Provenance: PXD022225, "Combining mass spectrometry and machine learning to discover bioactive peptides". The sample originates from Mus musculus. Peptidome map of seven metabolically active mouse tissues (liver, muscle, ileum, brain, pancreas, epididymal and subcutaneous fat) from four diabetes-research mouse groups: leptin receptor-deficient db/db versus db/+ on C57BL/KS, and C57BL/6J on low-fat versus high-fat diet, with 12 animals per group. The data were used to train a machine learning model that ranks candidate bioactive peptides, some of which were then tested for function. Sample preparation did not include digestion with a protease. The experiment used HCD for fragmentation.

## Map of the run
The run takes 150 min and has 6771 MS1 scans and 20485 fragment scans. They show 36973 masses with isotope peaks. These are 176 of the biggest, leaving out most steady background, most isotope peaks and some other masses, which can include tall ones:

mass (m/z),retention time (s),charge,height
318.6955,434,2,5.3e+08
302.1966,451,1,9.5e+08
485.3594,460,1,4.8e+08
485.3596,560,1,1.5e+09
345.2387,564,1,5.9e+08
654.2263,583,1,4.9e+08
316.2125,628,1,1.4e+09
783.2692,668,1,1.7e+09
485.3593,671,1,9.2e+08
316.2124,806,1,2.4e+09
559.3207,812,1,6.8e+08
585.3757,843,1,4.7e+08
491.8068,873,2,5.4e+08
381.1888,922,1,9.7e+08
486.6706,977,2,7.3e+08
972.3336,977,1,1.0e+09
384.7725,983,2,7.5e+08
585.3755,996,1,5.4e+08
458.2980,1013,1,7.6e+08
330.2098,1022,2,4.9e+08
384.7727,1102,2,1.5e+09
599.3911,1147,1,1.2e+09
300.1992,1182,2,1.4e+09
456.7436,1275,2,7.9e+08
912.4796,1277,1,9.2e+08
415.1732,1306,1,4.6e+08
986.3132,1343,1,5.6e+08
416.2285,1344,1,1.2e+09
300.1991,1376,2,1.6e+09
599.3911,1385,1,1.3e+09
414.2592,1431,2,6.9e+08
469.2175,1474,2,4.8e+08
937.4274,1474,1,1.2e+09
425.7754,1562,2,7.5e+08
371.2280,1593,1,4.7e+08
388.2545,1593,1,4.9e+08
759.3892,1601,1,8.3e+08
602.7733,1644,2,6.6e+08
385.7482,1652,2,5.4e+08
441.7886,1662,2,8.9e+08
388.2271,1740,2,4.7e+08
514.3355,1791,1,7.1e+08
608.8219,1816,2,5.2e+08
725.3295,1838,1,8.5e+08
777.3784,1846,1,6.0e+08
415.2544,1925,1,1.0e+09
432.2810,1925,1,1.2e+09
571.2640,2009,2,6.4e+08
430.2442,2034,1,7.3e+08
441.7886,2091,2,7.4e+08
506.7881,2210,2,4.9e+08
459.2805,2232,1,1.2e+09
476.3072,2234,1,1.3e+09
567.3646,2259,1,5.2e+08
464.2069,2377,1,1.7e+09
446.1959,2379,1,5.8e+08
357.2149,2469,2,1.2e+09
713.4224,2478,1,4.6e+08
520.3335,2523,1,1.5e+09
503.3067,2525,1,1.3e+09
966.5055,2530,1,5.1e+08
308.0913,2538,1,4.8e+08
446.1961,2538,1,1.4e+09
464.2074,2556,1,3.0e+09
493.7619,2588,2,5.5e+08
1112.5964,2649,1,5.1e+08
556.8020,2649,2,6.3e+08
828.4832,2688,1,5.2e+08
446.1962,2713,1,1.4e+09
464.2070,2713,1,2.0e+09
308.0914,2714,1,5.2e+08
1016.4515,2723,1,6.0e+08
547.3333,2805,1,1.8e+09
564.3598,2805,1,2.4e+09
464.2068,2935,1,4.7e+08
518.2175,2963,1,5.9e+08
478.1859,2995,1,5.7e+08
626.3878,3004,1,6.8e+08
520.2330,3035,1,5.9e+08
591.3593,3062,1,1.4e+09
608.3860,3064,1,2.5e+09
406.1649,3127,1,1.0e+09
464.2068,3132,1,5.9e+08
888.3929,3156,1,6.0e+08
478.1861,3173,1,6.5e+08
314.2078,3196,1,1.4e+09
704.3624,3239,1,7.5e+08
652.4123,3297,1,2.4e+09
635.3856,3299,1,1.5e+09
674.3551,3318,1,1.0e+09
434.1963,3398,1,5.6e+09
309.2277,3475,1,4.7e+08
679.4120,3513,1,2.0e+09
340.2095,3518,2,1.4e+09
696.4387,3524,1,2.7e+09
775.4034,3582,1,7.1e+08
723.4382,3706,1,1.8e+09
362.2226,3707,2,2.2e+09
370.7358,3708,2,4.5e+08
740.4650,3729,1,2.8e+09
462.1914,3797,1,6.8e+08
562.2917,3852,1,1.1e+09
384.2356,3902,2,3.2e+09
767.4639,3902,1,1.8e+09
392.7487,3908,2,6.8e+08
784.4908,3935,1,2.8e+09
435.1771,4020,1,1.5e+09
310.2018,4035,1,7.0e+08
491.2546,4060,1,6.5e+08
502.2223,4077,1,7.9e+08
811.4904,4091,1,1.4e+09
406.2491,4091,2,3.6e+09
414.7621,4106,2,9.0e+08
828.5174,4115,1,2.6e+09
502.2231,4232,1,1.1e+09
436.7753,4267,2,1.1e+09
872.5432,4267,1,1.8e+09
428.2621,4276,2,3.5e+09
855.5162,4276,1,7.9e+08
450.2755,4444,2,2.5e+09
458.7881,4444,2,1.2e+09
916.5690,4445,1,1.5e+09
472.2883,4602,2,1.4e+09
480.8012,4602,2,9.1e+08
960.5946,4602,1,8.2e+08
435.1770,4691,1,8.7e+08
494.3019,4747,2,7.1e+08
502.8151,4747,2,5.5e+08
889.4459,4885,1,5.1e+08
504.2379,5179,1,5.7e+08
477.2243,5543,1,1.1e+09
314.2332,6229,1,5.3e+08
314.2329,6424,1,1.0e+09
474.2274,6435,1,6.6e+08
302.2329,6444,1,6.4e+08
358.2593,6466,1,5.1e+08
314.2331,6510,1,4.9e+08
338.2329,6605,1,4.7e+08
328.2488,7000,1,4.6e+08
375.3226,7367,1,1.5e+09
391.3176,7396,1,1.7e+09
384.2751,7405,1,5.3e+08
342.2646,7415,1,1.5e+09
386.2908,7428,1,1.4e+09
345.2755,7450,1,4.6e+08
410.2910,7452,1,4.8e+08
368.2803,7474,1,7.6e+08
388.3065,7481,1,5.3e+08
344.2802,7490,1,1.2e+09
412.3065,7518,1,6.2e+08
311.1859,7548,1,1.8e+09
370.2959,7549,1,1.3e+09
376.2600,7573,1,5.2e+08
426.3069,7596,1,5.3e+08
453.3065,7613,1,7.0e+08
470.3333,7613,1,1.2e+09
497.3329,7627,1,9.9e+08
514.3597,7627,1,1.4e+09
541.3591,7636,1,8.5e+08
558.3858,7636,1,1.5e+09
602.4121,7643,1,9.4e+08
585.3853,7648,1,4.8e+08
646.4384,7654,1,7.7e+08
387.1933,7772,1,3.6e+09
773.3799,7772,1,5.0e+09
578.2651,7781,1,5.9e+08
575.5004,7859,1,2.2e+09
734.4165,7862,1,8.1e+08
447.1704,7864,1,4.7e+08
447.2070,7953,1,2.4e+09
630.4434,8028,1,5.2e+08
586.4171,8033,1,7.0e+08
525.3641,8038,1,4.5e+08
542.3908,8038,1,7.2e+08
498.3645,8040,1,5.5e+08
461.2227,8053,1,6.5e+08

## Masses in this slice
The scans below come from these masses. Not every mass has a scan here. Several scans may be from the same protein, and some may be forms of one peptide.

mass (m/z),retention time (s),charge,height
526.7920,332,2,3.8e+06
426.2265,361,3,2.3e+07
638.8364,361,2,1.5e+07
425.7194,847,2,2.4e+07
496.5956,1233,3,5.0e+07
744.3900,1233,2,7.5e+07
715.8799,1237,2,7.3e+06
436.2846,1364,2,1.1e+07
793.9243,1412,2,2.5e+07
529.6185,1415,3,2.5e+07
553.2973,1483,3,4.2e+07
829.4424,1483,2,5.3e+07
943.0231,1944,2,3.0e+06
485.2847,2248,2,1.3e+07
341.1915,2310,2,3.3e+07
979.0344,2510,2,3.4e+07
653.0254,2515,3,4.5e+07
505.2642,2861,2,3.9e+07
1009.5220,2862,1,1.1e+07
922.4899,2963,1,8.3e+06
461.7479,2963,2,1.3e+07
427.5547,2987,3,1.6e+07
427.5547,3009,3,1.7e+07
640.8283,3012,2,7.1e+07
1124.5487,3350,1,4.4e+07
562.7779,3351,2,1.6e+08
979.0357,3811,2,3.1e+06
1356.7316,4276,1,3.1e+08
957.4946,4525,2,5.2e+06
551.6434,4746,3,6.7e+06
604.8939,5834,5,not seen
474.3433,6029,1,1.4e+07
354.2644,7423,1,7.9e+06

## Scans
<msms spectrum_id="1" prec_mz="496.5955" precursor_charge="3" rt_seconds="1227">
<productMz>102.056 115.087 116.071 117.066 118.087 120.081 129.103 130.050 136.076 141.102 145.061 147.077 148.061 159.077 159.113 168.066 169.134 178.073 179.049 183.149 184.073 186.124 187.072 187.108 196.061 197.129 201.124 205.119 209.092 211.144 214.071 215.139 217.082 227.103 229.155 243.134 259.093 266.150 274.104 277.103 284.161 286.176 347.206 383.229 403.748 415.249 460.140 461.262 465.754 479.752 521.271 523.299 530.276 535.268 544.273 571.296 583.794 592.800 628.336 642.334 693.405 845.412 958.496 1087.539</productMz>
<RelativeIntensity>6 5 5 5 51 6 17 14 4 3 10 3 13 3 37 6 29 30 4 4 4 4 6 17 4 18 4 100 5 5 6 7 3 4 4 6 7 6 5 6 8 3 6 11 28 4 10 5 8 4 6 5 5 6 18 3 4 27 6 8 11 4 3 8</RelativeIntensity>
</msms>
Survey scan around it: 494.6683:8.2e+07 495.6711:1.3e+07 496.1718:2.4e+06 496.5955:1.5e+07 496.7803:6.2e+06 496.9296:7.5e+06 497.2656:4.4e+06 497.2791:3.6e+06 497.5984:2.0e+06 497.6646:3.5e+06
Fragment assignments: {"118.087": "y1", "205.119": "y2", "145.061": "b2", "845.412": "b10", "958.496": "b11", "479.752": "b11++", "1087.539": "b12", "544.273": "b12++", "592.800": "b13++", "642.334": "b14++", "187.108": "y2-H2O", "286.176": "y3-H2O", "383.229": "y4-H2O", "184.073": "b3-H2O", "535.268": "b12-H2O++", "583.794": "b13-H2O++", "117.066": "a2", "159.077": "int. GE-CO", "169.134": "int. PV-CO", "186.124": "int. GK", "187.072": "int. GE", "197.129": "int. PV", "209.092": "int. EP-H2O", "215.139": "int. EI-CO", "227.103": "int. EP", "243.134": "int. EI", "266.150": "int. PVS-H2O", "274.104": "int. SGE", "284.161": "int. PVS", "102.056": "immonium E"}
ID: GSGGKGKSGEIEPVSV (0.90)
From: 10 kDa heat shock protein, mitochondrial (Hspe1, Q64433)

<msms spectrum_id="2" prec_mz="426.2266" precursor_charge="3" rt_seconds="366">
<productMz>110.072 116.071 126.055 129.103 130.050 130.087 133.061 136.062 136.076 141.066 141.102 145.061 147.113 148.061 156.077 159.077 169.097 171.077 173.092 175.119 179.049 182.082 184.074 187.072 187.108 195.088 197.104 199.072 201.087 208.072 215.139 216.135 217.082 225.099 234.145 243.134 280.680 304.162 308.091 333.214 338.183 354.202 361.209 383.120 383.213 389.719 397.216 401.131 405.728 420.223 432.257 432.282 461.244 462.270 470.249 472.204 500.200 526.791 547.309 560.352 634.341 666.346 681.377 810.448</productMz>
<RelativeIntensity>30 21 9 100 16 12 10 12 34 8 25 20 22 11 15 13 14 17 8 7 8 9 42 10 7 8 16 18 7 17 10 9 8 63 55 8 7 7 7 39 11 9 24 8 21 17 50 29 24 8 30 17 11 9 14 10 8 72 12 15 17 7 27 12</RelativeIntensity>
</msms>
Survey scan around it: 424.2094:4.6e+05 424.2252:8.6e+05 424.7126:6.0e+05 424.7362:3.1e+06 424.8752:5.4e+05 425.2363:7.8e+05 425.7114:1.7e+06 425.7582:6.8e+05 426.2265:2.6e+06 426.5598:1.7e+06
Fragment assignments: {"148.061": "y1", "304.162": "y2", "432.257": "y3", "560.352": "y4", "280.680": "y4++", "810.448": "y6", "405.728": "y6++", "470.249": "y7++", "526.791": "y8++", "225.099": "b2", "338.183": "b3", "130.050": "y1-H2O", "397.216": "y6-NH3++", "461.244": "y7-H2O++", "197.104": "a2", "420.223": "p-H2O+++", "110.072": "immonium H", "136.076": "immonium Y"}
ID: SHLESYKKRE (0.99)
From: Cytochrome c oxidase subunit 8A, mitochondrial (Cox8a, Q64445)

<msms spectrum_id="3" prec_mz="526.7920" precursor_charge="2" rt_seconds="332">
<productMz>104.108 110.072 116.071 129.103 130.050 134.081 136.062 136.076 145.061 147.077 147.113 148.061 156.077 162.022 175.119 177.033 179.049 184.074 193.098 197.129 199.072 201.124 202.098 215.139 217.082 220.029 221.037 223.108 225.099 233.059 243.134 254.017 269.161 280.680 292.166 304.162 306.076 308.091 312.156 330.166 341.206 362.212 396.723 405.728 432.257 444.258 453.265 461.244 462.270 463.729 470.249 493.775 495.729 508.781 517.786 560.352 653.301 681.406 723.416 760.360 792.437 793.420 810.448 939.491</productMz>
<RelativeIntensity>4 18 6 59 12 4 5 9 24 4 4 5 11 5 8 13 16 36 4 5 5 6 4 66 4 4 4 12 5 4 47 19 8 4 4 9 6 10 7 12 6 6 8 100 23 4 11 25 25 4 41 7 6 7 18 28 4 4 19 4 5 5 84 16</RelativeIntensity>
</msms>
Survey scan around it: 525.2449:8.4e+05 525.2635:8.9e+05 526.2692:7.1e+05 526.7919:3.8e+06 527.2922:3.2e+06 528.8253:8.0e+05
Compared with scan 2, this peptide measures about 224.09 Da lighter. Recurring here: that scan's y1, y2, y3, y4, y4++, y6, y6++ and y7++.
Fragment assignments: {"148.061": "y1", "304.162": "y2", "432.257": "y3", "560.352": "y4", "280.680": "y4++", "723.416": "y5", "362.212": "y5++", "810.448": "y6", "405.728": "y6++", "939.491": "y7", "470.249": "y7++", "243.134": "b2", "330.166": "b3", "453.265": "b7++", "130.050": "y1-H2O", "792.437": "y6-H2O", "793.420": "y6-NH3", "396.723": "y6-H2O++", "461.244": "y7-H2O++", "312.156": "b3-H2O", "444.258": "b7-H2O++", "215.139": "a2", "517.786": "p-H2O++", "199.072": "int. ES-H2O", "217.082": "int. ES", "292.166": "int. YK", "136.076": "immonium Y"}
ID: LESYKKRE (0.99)
From: Cytochrome c oxidase subunit 8A, mitochondrial (Cox8a, Q64445)

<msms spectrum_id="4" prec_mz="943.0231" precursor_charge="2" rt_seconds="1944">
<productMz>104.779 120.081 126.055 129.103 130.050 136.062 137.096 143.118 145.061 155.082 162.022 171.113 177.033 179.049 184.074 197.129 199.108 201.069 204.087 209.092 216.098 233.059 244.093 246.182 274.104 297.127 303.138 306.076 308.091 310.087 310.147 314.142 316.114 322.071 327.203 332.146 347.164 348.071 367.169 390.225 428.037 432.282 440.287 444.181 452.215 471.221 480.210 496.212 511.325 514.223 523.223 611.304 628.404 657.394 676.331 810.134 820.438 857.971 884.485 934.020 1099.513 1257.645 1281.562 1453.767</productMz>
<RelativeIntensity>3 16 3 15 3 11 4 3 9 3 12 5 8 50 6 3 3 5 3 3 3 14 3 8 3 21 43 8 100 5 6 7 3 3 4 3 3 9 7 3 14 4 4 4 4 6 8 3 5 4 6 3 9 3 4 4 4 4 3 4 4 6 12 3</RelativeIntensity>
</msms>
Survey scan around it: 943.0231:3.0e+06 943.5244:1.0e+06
Fragment assignments: {"246.182": "y2", "432.282": "y4", "628.404": "y6", "857.971": "y18++", "171.113": "b2", "1257.645": "b14", "1453.767": "b16", "820.438": "b18++", "884.485": "b19++", "143.118": "a2", "934.020": "p-H2O++"}
ID: AVGSGGKGKSGEIEPVSVKV (0.90)
From: 10 kDa heat shock protein, mitochondrial (Hspe1, Q64433)

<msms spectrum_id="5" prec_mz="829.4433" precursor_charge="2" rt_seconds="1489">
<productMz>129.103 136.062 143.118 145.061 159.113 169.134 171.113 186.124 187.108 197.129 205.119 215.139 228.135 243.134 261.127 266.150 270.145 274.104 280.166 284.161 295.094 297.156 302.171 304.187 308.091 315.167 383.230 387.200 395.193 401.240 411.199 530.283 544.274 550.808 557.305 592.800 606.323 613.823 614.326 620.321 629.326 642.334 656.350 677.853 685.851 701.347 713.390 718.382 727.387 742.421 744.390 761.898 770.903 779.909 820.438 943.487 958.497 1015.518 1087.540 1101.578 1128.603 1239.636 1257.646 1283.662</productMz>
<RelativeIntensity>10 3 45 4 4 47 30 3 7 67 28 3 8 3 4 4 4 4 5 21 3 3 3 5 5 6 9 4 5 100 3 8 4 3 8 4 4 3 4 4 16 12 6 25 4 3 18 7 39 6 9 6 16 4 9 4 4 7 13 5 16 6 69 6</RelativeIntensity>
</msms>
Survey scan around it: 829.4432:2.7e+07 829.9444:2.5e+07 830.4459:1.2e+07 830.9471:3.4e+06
Compared with scan 1, the neutral mass is about 170.11 Da heavier. Recurring here: that scan's y2. Moved by the same mass, divided by the ion's charge: that scan's b2 to 315.167 (b4 here), b10 to 1015.518 (b12 here), b11 to 1128.603 (b13 here), b12 to 1257.646 (b14 here), b12++ to 629.326 (b14++ here).
Fragment assignments: {"205.119": "y2", "304.187": "y3", "401.240": "y4", "530.283": "y5", "1101.578": "y11", "744.390": "y16++", "171.113": "b2", "228.135": "b3", "315.167": "b4", "557.305": "b7", "614.326": "b8", "742.421": "b9", "1015.518": "b12", "1128.603": "b13", "1257.646": "b14", "629.326": "b14++", "677.853": "b15++", "727.387": "b16++", "770.903": "b17++", "187.108": "y2-H2O", "383.230": "y4-H2O", "297.156": "b4-H2O", "411.199": "b6-H2O", "1239.636": "b14-H2O", "620.321": "b14-H2O++", "718.382": "b16-H2O++", "761.898": "b17-H2O++", "143.118": "a2", "820.438": "p-H2O++", "145.061": "int. GS", "169.134": "int. PV-CO", "186.124": "int. GK", "197.129": "int. PV", "215.139": "int. EI-CO", "243.134": "int. EI", "266.150": "int. PVS-H2O", "274.104": "int. SGE", "284.161": "int. PVS"}
ID: AVGSGGKGKSGEIEPVSV (0.99)
From: 10 kDa heat shock protein, mitochondrial (Hspe1, Q64433)

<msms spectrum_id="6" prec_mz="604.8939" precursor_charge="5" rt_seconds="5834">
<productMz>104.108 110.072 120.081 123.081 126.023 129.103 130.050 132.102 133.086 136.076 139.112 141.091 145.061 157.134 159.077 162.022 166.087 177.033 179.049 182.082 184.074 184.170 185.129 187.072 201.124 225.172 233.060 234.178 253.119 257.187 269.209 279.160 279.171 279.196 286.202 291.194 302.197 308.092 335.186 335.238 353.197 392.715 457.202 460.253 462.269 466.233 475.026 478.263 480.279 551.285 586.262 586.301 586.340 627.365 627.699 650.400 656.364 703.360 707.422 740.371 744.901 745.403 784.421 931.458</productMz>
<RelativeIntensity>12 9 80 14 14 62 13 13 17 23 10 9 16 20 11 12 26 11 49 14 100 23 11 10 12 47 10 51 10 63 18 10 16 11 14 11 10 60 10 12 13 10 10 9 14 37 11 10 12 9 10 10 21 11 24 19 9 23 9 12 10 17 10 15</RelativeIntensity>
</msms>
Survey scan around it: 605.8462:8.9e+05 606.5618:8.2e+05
Fragment assignments: none
ID: unassigned

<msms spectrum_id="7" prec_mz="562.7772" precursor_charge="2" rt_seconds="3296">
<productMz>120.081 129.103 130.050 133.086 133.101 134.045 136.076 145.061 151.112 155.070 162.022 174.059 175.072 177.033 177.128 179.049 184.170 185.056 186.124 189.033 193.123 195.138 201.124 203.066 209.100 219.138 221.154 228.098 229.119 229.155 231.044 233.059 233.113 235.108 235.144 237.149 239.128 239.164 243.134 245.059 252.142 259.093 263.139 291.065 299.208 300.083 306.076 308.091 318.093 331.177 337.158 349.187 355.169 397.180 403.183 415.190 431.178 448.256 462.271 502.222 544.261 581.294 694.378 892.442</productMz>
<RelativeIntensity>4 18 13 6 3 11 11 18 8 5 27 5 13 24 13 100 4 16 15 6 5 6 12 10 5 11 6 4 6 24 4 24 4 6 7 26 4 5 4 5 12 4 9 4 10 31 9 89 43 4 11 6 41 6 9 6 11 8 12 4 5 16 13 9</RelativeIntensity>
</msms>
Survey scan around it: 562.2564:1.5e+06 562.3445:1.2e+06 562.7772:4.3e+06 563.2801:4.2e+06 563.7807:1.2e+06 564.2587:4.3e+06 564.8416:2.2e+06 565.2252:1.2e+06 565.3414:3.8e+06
Fragment assignments: {"134.045": "y1", "233.113": "y2", "581.294": "y5", "694.378": "y6", "203.066": "b2", "318.093": "b3", "431.178": "b4", "544.261": "b5", "892.442": "b8", "185.056": "b2-H2O", "300.083": "b3-H2O", "175.072": "a2", "403.183": "a4", "299.208": "int. LGK", "349.187": "int. GKY", "448.256": "int. GKYV", "462.271": "int. LGKY", "136.076": "immonium Y"}
ID: DSDILGKYVD (0.99)
From: 10 kDa heat shock protein, mitochondrial (Hspe1, Q64433)

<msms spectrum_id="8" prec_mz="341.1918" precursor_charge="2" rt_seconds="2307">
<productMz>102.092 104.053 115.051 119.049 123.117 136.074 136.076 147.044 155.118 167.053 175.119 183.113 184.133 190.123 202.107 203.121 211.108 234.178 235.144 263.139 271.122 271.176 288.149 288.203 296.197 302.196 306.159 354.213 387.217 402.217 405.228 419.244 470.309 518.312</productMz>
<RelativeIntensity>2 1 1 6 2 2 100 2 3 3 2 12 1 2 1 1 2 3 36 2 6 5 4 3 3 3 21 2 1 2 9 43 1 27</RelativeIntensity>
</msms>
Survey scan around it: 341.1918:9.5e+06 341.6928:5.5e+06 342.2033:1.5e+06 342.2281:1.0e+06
Fragment assignments: none
ID: none found

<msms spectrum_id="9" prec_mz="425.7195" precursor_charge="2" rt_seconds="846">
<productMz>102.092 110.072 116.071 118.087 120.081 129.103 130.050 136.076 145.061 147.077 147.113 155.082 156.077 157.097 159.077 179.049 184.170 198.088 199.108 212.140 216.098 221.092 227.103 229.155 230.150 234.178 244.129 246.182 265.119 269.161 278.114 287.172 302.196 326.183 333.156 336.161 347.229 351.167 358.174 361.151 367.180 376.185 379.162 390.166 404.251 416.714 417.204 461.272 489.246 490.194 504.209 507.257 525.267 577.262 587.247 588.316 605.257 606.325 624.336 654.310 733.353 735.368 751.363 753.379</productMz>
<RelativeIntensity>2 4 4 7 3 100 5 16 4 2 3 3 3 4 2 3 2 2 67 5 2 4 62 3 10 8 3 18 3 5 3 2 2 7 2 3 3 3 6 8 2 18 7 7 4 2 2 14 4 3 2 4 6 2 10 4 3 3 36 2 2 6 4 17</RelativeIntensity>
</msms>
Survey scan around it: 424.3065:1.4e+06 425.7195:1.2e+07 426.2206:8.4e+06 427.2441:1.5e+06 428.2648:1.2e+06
Fragment assignments: {"118.087": "y1", "246.182": "y2", "347.229": "y3", "404.251": "y4", "461.272": "y5", "624.336": "y6", "753.379": "y7", "227.103": "b2", "390.166": "b3", "504.209": "b5", "605.257": "b6", "733.353": "b7", "367.180": "b7++", "229.155": "y2-NH3", "606.325": "y6-H2O", "735.368": "y7-H2O", "587.247": "b6-H2O", "358.174": "b7-H2O++", "199.108": "a2", "577.262": "a6", "416.714": "p-H2O++", "417.204": "p-NH3++", "159.077": "int. GT", "198.088": "int. GGT-H2O", "212.140": "int. TK-H2O", "216.098": "int. GGT", "221.092": "int. YG", "230.150": "int. TK", "269.161": "int. GTK-H2O", "278.114": "int. YGG", "287.172": "int. GTK", "379.162": "int. YGGT", "136.076": "immonium Y"}
ID: PEYGGTKV (0.99)
From: 10 kDa heat shock protein, mitochondrial (Hspe1, Q64433)

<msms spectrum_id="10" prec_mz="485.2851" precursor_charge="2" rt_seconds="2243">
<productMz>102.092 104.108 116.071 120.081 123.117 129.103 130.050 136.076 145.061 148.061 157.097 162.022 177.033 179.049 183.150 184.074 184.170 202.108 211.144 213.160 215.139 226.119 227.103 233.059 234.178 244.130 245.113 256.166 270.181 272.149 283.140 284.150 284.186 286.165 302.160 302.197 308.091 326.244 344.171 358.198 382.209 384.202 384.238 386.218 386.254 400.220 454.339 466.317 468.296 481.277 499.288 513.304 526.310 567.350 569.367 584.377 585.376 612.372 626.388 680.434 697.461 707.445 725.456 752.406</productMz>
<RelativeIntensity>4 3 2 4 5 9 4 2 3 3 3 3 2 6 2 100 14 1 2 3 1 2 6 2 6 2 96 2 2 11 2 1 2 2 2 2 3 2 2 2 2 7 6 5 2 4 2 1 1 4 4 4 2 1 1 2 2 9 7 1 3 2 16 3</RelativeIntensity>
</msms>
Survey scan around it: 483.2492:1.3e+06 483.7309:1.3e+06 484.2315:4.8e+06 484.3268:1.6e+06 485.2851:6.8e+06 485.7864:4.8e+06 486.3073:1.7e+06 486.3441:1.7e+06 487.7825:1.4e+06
Fragment assignments: {"148.061": "y1", "245.113": "y2", "358.198": "y3", "400.220": "b4", "499.288": "b5", "612.372": "b6", "725.456": "b7", "130.050": "y1-H2O", "227.103": "y2-H2O", "283.140": "b3-H2O", "382.209": "b4-H2O", "481.277": "b5-H2O", "707.445": "b7-H2O", "584.377": "a6", "697.461": "a7", "326.244": "int. VIL"}
ID: GKDVVILPE (0.50) / VGDKVLLPE (0.40)
More than one peptide fits the precursor and some of the fragments.

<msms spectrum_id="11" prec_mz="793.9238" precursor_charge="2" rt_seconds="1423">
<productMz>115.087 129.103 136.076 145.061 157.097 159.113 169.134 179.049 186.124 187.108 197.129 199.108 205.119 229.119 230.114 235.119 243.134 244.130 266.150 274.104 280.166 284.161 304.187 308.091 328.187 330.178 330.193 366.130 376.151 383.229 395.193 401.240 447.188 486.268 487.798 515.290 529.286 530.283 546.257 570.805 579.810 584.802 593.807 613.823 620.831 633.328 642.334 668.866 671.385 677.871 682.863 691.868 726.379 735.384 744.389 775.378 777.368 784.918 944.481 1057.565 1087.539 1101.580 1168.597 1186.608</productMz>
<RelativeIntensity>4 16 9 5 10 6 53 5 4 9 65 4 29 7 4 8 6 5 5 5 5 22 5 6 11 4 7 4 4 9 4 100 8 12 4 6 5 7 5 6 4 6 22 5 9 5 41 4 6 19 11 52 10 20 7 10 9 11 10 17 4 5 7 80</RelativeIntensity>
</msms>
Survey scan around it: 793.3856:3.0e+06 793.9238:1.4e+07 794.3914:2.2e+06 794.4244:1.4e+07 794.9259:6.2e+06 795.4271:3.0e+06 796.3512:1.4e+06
Compared with scan 5, the neutral mass is about 71.04 Da lighter. The peaks in common include scan 5's y2, y3, y4, y5, y11 and y16++. Shifted by that mass: that scan's b3 to 157.097 (b2 here), b4 to 244.130 (b3 here), b7 to 486.268 (b6 here), b9 to 671.385 (b8 here), b12 to 944.481 (b11 here).
Fragment assignments: {"205.119": "y2", "304.187": "y3", "401.240": "y4", "530.283": "y5", "1101.580": "y11", "744.389": "y16++", "157.097": "b2", "244.130": "b3", "486.268": "b6", "671.385": "b8", "944.481": "b11", "1057.565": "b12", "529.286": "b12++", "1186.608": "b13", "593.807": "b13++", "642.334": "b14++", "691.868": "b15++", "735.384": "b16++", "187.108": "y2-H2O", "383.229": "y4-H2O", "1168.597": "b13-H2O", "584.802": "b13-H2O++", "633.328": "b14-H2O++", "682.863": "b15-H2O++", "726.379": "b16-H2O++", "129.103": "a2", "784.918": "p-H2O++", "145.061": "int. GS", "169.134": "int. PV-CO", "186.124": "int. GK", "197.129": "int. PV", "243.134": "int. EI", "266.150": "int. PVS-H2O", "274.104": "int. SGE", "284.161": "int. PVS", "330.178": "int. SGGK"}
ID: VGSGGKGKSGEIEPVSV (0.99)
From: 10 kDa heat shock protein, mitochondrial (Hspe1, Q64433)

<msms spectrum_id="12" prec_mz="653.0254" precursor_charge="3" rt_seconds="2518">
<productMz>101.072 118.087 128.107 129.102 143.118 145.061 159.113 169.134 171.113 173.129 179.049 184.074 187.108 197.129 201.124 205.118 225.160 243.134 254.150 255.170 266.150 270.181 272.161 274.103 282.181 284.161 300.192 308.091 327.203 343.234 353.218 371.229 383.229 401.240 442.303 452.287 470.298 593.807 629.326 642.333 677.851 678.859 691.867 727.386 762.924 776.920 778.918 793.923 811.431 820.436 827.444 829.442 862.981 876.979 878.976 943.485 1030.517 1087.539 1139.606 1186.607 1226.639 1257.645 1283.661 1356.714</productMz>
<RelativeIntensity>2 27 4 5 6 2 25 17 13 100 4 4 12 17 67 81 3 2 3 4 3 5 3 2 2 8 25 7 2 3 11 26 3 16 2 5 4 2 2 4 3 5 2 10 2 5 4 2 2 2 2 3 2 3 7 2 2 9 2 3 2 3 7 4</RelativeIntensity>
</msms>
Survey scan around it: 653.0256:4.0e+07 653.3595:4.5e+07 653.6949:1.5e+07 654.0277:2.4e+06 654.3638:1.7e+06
Relative to scan 5, this peptide measures about 299.18 Da heavier. Recurring here: scan 5's y2 and y4. Shifted by that mass, divided by the ion's charge: that scan's b2 to 470.298 (b5 here), b14++ to 778.918 (b17++ here), b15++ to 827.444 (b18++ here), b16++ to 876.979 (b19++ here).
Fragment assignments: {"118.087": "y1", "205.118": "y2", "401.240": "y4", "793.923": "y17++", "878.976": "y19++", "201.124": "b2", "300.192": "b3", "371.229": "b4", "470.298": "b5", "778.918": "b17++", "827.444": "b18++", "876.979": "b19++", "187.108": "y2-H2O", "383.229": "y4-H2O", "820.436": "y18-H2O++", "282.181": "b3-H2O", "353.218": "b4-H2O", "452.287": "b5-H2O", "173.129": "a2", "343.234": "a4", "442.303": "a5", "143.118": "int. VA-CO", "145.061": "int. GS", "169.134": "int. PV-CO", "171.113": "int. VA", "197.129": "int. PV", "243.134": "int. EI", "266.150": "int. PVS-H2O", "270.181": "int. VVA", "274.103": "int. SGE", "284.161": "int. PVS", "327.203": "int. VAVG"}
ID: TVVAVGSGGKGKSGEIEPVSV (0.90)
From: 10 kDa heat shock protein, mitochondrial (Hspe1, Q64433)

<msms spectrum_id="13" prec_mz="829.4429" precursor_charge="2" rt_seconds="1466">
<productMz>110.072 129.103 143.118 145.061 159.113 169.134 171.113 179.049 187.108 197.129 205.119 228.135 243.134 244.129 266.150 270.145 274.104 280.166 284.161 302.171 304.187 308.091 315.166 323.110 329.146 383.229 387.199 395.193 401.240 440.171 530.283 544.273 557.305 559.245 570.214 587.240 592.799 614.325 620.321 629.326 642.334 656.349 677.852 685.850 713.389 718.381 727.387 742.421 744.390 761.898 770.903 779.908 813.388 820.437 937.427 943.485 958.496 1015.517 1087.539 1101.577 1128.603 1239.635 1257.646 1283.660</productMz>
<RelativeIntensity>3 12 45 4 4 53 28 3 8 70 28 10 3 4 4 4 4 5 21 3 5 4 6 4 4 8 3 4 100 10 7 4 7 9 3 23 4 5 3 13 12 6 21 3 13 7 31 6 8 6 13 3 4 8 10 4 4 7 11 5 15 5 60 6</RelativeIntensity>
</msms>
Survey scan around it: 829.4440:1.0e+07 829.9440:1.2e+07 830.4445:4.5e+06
Same precursor as scan 5 and at about the same time. Shared peaks include scan 5's b16++, b17++, y2, y3, y4, y5, y11 and y16++.
Fragment assignments: {"205.119": "y2", "304.187": "y3", "401.240": "y4", "530.283": "y5", "1101.577": "y11", "744.390": "y16++", "171.113": "b2", "228.135": "b3", "315.166": "b4", "557.305": "b7", "614.325": "b8", "742.421": "b9", "1015.517": "b12", "1128.603": "b13", "1257.646": "b14", "629.326": "b14++", "677.852": "b15++", "727.387": "b16++", "770.903": "b17++", "187.108": "y2-H2O", "383.229": "y4-H2O", "1239.635": "b14-H2O", "620.321": "b14-H2O++", "718.381": "b16-H2O++", "761.898": "b17-H2O++", "143.118": "a2", "820.437": "p-H2O++", "145.061": "int. GS", "169.134": "int. PV-CO", "197.129": "int. PV", "243.134": "int. EI", "244.129": "int. VGS", "266.150": "int. PVS-H2O", "274.104": "int. SGE", "284.161": "int. PVS"}
ID: AVGSGGKGKSGEIEPVSV (0.99)
From: 10 kDa heat shock protein, mitochondrial (Hspe1, Q64433)

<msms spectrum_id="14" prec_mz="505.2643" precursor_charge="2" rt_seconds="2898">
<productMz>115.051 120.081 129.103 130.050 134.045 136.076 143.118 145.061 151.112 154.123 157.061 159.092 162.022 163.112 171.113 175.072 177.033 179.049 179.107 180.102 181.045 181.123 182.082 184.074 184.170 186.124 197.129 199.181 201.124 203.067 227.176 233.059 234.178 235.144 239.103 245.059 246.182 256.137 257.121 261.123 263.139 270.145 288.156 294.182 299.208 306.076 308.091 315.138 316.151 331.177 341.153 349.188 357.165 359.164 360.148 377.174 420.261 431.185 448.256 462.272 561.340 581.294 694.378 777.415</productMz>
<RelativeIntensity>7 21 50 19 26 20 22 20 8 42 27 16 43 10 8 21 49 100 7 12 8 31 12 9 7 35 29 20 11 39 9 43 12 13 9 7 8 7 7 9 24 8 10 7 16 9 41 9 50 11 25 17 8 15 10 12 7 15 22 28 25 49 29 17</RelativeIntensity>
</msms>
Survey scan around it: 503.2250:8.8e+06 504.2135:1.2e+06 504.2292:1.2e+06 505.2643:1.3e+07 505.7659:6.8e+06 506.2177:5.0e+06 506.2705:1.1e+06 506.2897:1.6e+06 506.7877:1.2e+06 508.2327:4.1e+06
Against scan 7, this peptide measures about 115.03 Da lighter. The peaks in common include scan 7's y1, y5 and y6. Moved by the same mass: scan 7's b3 to 203.067 (b2 here), b4 to 316.151 (b3 here), b8 to 777.415 (b7 here).
Fragment assignments: {"134.045": "y1", "581.294": "y5", "694.378": "y6", "203.067": "b2", "316.151": "b3", "777.415": "b7", "175.072": "a2", "288.156": "a3", "136.076": "immonium Y"}
ID: SDILGKYVD (0.99)
From: 10 kDa heat shock protein, mitochondrial (Hspe1, Q64433)

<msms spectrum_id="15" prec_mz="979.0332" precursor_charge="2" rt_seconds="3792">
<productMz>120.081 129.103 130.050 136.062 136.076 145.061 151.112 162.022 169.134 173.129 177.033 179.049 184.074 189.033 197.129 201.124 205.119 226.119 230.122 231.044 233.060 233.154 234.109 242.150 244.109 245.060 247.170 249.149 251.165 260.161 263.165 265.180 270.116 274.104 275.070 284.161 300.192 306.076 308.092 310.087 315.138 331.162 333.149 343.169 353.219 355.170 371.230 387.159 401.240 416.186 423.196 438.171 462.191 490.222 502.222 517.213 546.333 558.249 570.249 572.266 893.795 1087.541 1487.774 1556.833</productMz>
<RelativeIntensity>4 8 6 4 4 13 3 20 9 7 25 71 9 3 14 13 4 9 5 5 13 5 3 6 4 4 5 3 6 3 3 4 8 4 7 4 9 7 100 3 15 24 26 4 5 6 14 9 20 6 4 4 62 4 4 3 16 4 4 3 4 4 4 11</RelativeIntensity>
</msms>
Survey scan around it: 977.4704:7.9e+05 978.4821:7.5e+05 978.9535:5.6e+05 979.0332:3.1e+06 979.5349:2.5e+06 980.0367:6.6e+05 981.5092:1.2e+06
The same neutral mass as scan 12, in a different charge state, but 21 min later. Recurring here: scan 12's b2, b3, b4, y2 and y4.
Fragment assignments: {"205.119": "y2", "401.240": "y4", "1487.774": "y16", "201.124": "b2", "300.192": "b3", "371.230": "b4", "1556.833": "b17", "353.219": "b4-H2O", "173.129": "a2"}
ID: TVVAVGSGGKGKSGEIEPVSV (0.90)
From: 10 kDa heat shock protein, mitochondrial (Hspe1, Q64433)

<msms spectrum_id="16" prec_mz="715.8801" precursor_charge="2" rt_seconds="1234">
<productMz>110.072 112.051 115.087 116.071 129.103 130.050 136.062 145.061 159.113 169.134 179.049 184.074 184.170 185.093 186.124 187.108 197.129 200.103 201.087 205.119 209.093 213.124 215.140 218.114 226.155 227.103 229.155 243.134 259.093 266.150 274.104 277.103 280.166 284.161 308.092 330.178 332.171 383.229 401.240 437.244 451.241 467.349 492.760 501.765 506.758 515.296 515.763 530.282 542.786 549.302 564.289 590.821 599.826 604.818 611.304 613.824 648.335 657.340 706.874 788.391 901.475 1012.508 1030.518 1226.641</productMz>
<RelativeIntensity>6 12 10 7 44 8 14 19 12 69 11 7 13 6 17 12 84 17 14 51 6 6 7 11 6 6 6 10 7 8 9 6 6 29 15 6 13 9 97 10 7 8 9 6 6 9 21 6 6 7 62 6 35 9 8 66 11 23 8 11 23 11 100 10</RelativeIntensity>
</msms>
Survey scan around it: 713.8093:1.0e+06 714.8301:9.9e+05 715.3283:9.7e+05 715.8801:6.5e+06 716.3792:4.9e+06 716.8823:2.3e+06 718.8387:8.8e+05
Compared with scan 1, this peptide measures about 57.02 Da lighter. Shared peaks include that scan's y2. Shifted by that mass, divided by the ion's charge: that scan's b10 to 788.391 (b9 here), b11 to 901.475 (b10 here), b11++ to 451.241 (b10++ here), b12 to 1030.518 (b11 here), b12++ to 515.763 (b11++ here).
Fragment assignments: {"205.119": "y2", "401.240": "y4", "530.282": "y5", "145.061": "b2", "330.178": "b4", "515.296": "b6", "788.391": "b9", "901.475": "b10", "451.241": "b10++", "1030.518": "b11", "515.763": "b11++", "564.289": "b12++", "1226.641": "b13", "613.824": "b13++", "657.340": "b14++", "187.108": "y2-H2O", "383.229": "y4-H2O", "542.786": "y11-NH3++", "184.074": "b3-H2O", "1012.508": "b11-H2O", "506.758": "b11-H2O++", "604.818": "b13-H2O++", "648.335": "b14-H2O++", "706.874": "p-H2O++", "169.134": "int. PV-CO", "186.124": "int. GK", "197.129": "int. PV", "209.093": "int. EP-H2O", "215.140": "int. EI-CO", "227.103": "int. EP", "243.134": "int. EI", "266.150": "int. PVS-H2O", "274.104": "int. SGE", "284.161": "int. PVS"}
ID: SGGKGKSGEIEPVSV (0.99)
From: 10 kDa heat shock protein, mitochondrial (Hspe1, Q64433)

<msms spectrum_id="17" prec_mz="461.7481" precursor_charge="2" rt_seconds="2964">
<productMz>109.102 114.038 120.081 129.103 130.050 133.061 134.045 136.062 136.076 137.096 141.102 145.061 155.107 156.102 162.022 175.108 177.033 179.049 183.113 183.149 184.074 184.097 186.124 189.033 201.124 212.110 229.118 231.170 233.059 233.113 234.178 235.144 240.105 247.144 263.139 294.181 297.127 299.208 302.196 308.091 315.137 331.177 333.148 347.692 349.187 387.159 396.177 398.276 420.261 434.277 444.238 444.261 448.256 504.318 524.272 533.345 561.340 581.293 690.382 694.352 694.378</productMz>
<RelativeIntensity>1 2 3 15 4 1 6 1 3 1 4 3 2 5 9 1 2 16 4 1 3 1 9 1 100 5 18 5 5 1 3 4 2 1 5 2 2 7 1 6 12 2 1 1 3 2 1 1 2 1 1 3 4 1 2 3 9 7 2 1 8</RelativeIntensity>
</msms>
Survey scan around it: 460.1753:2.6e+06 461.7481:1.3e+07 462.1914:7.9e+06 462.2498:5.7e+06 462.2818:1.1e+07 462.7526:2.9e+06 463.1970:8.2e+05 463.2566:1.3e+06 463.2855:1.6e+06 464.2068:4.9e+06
Compared with scan 14, the neutral mass is about 87.03 Da lighter. Shared peaks include scan 14's y1, y5 and y6. Shifted by that mass: that scan's b3 to 229.118 (b2 here), b7 to 690.382 (b6 here).
Fragment assignments: {"134.045": "y1", "233.113": "y2", "396.177": "y3", "524.272": "y4", "581.293": "y5", "694.378": "y6", "347.692": "y6++", "229.118": "b2", "690.382": "b6", "201.124": "a2", "186.124": "int. GK", "235.144": "int. YV-CO", "263.139": "int. YV", "299.208": "int. LGK", "349.187": "int. GKY", "448.256": "int. GKYV", "136.076": "immonium Y"}
ID: DILGKYVD (0.99)
From: 10 kDa heat shock protein, mitochondrial (Hspe1, Q64433)

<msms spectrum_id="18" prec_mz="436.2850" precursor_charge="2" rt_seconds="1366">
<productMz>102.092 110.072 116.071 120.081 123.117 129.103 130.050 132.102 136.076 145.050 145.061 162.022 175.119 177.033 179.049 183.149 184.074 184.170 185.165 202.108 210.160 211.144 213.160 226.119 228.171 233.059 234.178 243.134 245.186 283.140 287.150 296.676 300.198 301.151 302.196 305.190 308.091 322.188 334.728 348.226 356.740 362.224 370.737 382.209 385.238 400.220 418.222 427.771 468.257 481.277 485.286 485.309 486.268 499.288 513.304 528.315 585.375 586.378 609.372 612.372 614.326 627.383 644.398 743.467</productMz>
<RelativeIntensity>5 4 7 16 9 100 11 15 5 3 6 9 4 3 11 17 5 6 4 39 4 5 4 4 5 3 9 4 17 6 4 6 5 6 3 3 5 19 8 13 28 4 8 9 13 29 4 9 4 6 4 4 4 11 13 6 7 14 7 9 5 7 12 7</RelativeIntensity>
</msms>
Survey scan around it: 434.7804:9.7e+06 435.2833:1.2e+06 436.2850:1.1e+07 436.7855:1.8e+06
Fragment assignments: {"132.102": "y1", "245.186": "y2", "644.398": "y6", "743.467": "y7", "228.171": "b2", "400.220": "b4", "528.315": "b5", "627.383": "b6", "370.737": "b7++", "210.160": "b2-H2O", "211.144": "b2-NH3", "382.209": "b4-H2O", "609.372": "b6-H2O", "305.190": "b6-H2O++", "362.224": "b7-NH3++", "427.771": "p-NH3++", "301.151": "int. GDK"}
ID: KVGDKVLL (0.99)
From: 10 kDa heat shock protein, mitochondrial (Hspe1, Q64433)

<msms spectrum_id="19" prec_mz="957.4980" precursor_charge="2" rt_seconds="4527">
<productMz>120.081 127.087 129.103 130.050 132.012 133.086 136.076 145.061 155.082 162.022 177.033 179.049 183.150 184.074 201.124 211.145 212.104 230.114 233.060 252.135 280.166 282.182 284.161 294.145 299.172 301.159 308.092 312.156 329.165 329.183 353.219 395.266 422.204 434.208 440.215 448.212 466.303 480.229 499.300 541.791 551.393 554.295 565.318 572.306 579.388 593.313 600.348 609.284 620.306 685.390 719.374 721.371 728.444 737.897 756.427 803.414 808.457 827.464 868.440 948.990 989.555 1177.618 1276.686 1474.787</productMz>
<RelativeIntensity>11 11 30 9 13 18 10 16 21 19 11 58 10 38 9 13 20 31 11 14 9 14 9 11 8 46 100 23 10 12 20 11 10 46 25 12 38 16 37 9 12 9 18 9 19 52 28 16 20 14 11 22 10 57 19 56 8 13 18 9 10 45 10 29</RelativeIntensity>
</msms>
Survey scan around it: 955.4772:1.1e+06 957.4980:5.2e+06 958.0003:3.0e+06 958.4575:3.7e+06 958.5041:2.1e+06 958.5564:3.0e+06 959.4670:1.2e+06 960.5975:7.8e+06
Fragment assignments: {"499.300": "y5", "600.348": "y6", "728.444": "y7", "989.555": "y9", "1177.618": "y11", "1276.686": "y12", "1474.787": "y14", "737.897": "y14++", "312.156": "b3", "440.215": "b4", "294.145": "b3-H2O", "422.204": "b4-H2O", "620.306": "b6-H2O", "719.374": "b7-H2O", "284.161": "a3", "948.990": "p-NH3++", "329.183": "int. VTQ", "120.081": "immonium F"}
ID: (pyro)-QVTQPTVGMNFKTPRGAV (0.90)
From: Small ribosomal subunit protein eS17 (Rps17, P63276)

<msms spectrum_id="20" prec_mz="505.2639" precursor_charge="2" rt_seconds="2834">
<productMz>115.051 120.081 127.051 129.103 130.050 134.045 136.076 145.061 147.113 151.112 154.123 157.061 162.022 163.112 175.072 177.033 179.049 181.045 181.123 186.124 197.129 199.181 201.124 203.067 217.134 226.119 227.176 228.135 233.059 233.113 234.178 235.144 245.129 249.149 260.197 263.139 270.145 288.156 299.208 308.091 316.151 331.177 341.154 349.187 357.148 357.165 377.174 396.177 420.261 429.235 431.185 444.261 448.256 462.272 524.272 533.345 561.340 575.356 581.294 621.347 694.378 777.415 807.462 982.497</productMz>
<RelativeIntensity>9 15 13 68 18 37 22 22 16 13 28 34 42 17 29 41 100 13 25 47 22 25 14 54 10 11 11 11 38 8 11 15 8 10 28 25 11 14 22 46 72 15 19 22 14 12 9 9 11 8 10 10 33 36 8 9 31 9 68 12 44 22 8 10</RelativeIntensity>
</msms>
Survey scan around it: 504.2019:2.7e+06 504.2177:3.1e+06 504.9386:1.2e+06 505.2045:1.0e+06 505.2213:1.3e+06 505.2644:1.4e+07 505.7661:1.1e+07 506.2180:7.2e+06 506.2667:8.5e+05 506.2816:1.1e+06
The same precursor as scan 14. The peaks in common include scan 14's b2, b3, b7, y1, y5 and y6.
Fragment assignments: {"134.045": "y1", "233.113": "y2", "396.177": "y3", "524.272": "y4", "581.294": "y5", "694.378": "y6", "807.462": "y7", "203.067": "b2", "316.151": "b3", "429.235": "b4", "777.415": "b7", "175.072": "a2", "288.156": "a3", "299.208": "int. LGK", "349.187": "int. GKY", "448.256": "int. GKYV", "462.272": "int. LGKY", "136.076": "immonium Y"}
ID: SDILGKYVD (0.99)
From: 10 kDa heat shock protein, mitochondrial (Hspe1, Q64433)

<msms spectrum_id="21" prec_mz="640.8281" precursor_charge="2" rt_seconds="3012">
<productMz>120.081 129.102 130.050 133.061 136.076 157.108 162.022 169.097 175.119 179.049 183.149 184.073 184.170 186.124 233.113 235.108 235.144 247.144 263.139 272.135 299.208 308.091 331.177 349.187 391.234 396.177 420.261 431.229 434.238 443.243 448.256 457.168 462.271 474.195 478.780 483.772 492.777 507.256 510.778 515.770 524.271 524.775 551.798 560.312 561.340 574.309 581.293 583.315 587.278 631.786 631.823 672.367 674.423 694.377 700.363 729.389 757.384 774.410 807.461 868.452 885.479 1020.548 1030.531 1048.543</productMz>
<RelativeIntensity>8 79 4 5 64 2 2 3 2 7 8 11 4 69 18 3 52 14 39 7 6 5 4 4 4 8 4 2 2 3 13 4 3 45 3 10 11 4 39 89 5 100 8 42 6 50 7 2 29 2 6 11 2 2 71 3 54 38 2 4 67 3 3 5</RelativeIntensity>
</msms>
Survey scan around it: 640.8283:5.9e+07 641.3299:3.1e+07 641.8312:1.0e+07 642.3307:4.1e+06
Compared with scan 7, the neutral mass is about 156.10 Da heavier. Recurring here: scan 7's y2, y5 and y6. Moved by the same mass: scan 7's b3 to 474.195 (b4 here), b4 to 587.278 (b5 here), b5 to 700.363 (b6 here), b8 to 1048.543 (b9 here).
Fragment assignments: {"233.113": "y2", "396.177": "y3", "524.271": "y4", "581.293": "y5", "694.377": "y6", "807.461": "y7", "272.135": "b2", "474.195": "b4", "587.278": "b5", "700.363": "b6", "757.384": "b7", "885.479": "b8", "443.243": "b8++", "1048.543": "b9", "524.775": "b9++", "574.309": "b10++", "457.168": "b4-NH3", "868.452": "b8-NH3", "434.238": "b8-H2O++", "1030.531": "b9-H2O", "515.770": "b9-H2O++", "672.367": "a6", "729.389": "a7", "1020.548": "a9", "631.823": "p-H2O++", "186.124": "int. GK", "235.144": "int. YV-CO", "263.139": "int. YV", "299.208": "int. LGK", "349.187": "int. GKY", "391.234": "int. KYV", "448.256": "int. GKYV", "462.271": "int. LGKY", "136.076": "immonium Y"}
ID: RDSDILGKYVD (0.99)
From: 10 kDa heat shock protein, mitochondrial (Hspe1, Q64433)

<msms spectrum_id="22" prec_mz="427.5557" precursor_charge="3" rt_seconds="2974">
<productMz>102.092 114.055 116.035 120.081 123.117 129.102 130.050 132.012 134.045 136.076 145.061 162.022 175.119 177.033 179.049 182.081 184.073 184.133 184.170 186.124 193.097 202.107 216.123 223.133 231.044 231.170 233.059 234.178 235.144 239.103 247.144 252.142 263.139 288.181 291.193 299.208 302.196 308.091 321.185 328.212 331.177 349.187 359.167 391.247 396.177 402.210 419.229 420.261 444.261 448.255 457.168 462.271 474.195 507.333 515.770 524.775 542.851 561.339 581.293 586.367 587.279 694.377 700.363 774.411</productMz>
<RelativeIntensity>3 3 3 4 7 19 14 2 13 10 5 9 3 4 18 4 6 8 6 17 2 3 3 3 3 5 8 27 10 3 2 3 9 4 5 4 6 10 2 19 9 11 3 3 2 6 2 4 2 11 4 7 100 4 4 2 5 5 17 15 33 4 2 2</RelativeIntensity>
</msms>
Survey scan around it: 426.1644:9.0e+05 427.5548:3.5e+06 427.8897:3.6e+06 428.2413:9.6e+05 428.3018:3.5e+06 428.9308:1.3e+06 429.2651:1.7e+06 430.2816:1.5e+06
The same neutral mass as scan 21, in a different charge state. Recurring here: that scan's b4, b5, b6, b9++, y3, y5 and y6.
Fragment assignments: {"134.045": "y1", "396.177": "y3", "581.293": "y5", "694.377": "y6", "359.167": "b3", "474.195": "b4", "587.279": "b5", "700.363": "b6", "524.775": "b9++", "116.035": "y1-H2O", "457.168": "b4-NH3", "515.770": "b9-H2O++", "331.177": "a3", "299.208": "int. LGK", "349.187": "int. GKY", "448.255": "int. GKYV", "462.271": "int. LGKY", "136.076": "immonium Y"}
ID: RDSDILGKYVD (0.99)
From: 10 kDa heat shock protein, mitochondrial (Hspe1, Q64433)

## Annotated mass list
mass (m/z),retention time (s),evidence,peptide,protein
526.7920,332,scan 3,LESYKKRE,Cox8a
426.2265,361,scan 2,SHLESYKKRE,Cox8a
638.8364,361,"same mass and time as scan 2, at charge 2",SHLESYKKRE,Cox8a
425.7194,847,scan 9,PEYGGTKV,Hspe1
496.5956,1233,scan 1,GSGGKGKSGEIEPVSV,Hspe1
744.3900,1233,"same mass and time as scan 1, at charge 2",GSGGKGKSGEIEPVSV,Hspe1
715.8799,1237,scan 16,SGGKGKSGEIEPVSV,Hspe1
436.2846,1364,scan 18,KVGDKVLL,Hspe1
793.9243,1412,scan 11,VGSGGKGKSGEIEPVSV,Hspe1
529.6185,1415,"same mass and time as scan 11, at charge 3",VGSGGKGKSGEIEPVSV,Hspe1
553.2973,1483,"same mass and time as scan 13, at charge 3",AVGSGGKGKSGEIEPVSV,Hspe1
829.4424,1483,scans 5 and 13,AVGSGGKGKSGEIEPVSV,Hspe1
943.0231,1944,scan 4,AVGSGGKGKSGEIEPVSVKV,Hspe1
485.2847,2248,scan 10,GKDVVILPE (only a guess),-
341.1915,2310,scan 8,unknown,-
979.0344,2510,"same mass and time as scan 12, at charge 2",TVVAVGSGGKGKSGEIEPVSV,Hspe1
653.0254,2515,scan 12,TVVAVGSGGKGKSGEIEPVSV,Hspe1
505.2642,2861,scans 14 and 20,SDILGKYVD,Hspe1
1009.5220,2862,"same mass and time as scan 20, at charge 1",SDILGKYVD,Hspe1
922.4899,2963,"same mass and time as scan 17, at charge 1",DILGKYVD,Hspe1
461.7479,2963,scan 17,DILGKYVD,Hspe1
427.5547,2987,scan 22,RDSDILGKYVD,Hspe1
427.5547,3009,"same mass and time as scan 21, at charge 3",RDSDILGKYVD,Hspe1
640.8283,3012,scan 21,RDSDILGKYVD,Hspe1
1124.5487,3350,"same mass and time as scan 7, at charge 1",DSDILGKYVD,Hspe1
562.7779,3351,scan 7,DSDILGKYVD,Hspe1
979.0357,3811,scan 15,TVVAVGSGGKGKSGEIEPVSV,Hspe1
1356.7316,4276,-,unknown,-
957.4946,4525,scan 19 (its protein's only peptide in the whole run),(pyro)-QVTQPTVGMNFKTPRGAV,Rps17 (rests on one peptide)
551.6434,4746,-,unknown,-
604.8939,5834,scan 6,unknown,-
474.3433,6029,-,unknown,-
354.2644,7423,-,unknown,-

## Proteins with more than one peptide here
- Scans 1, 4, 5, 7, 9, 11, 12, 13, 14, 15, 16, 17, 18, 20, 21 and 22: 12 peptides of 10 kDa heat shock protein, mitochondrial (Hspe1, Q64433). These scans cover residues 45-81 and 92-102 of its 102 residues.
- Scans 2 and 3: 2 peptides of Cytochrome c oxidase subunit 8A, mitochondrial (Cox8a, Q64445). These scans cover residues 60-69 of its 69 residues.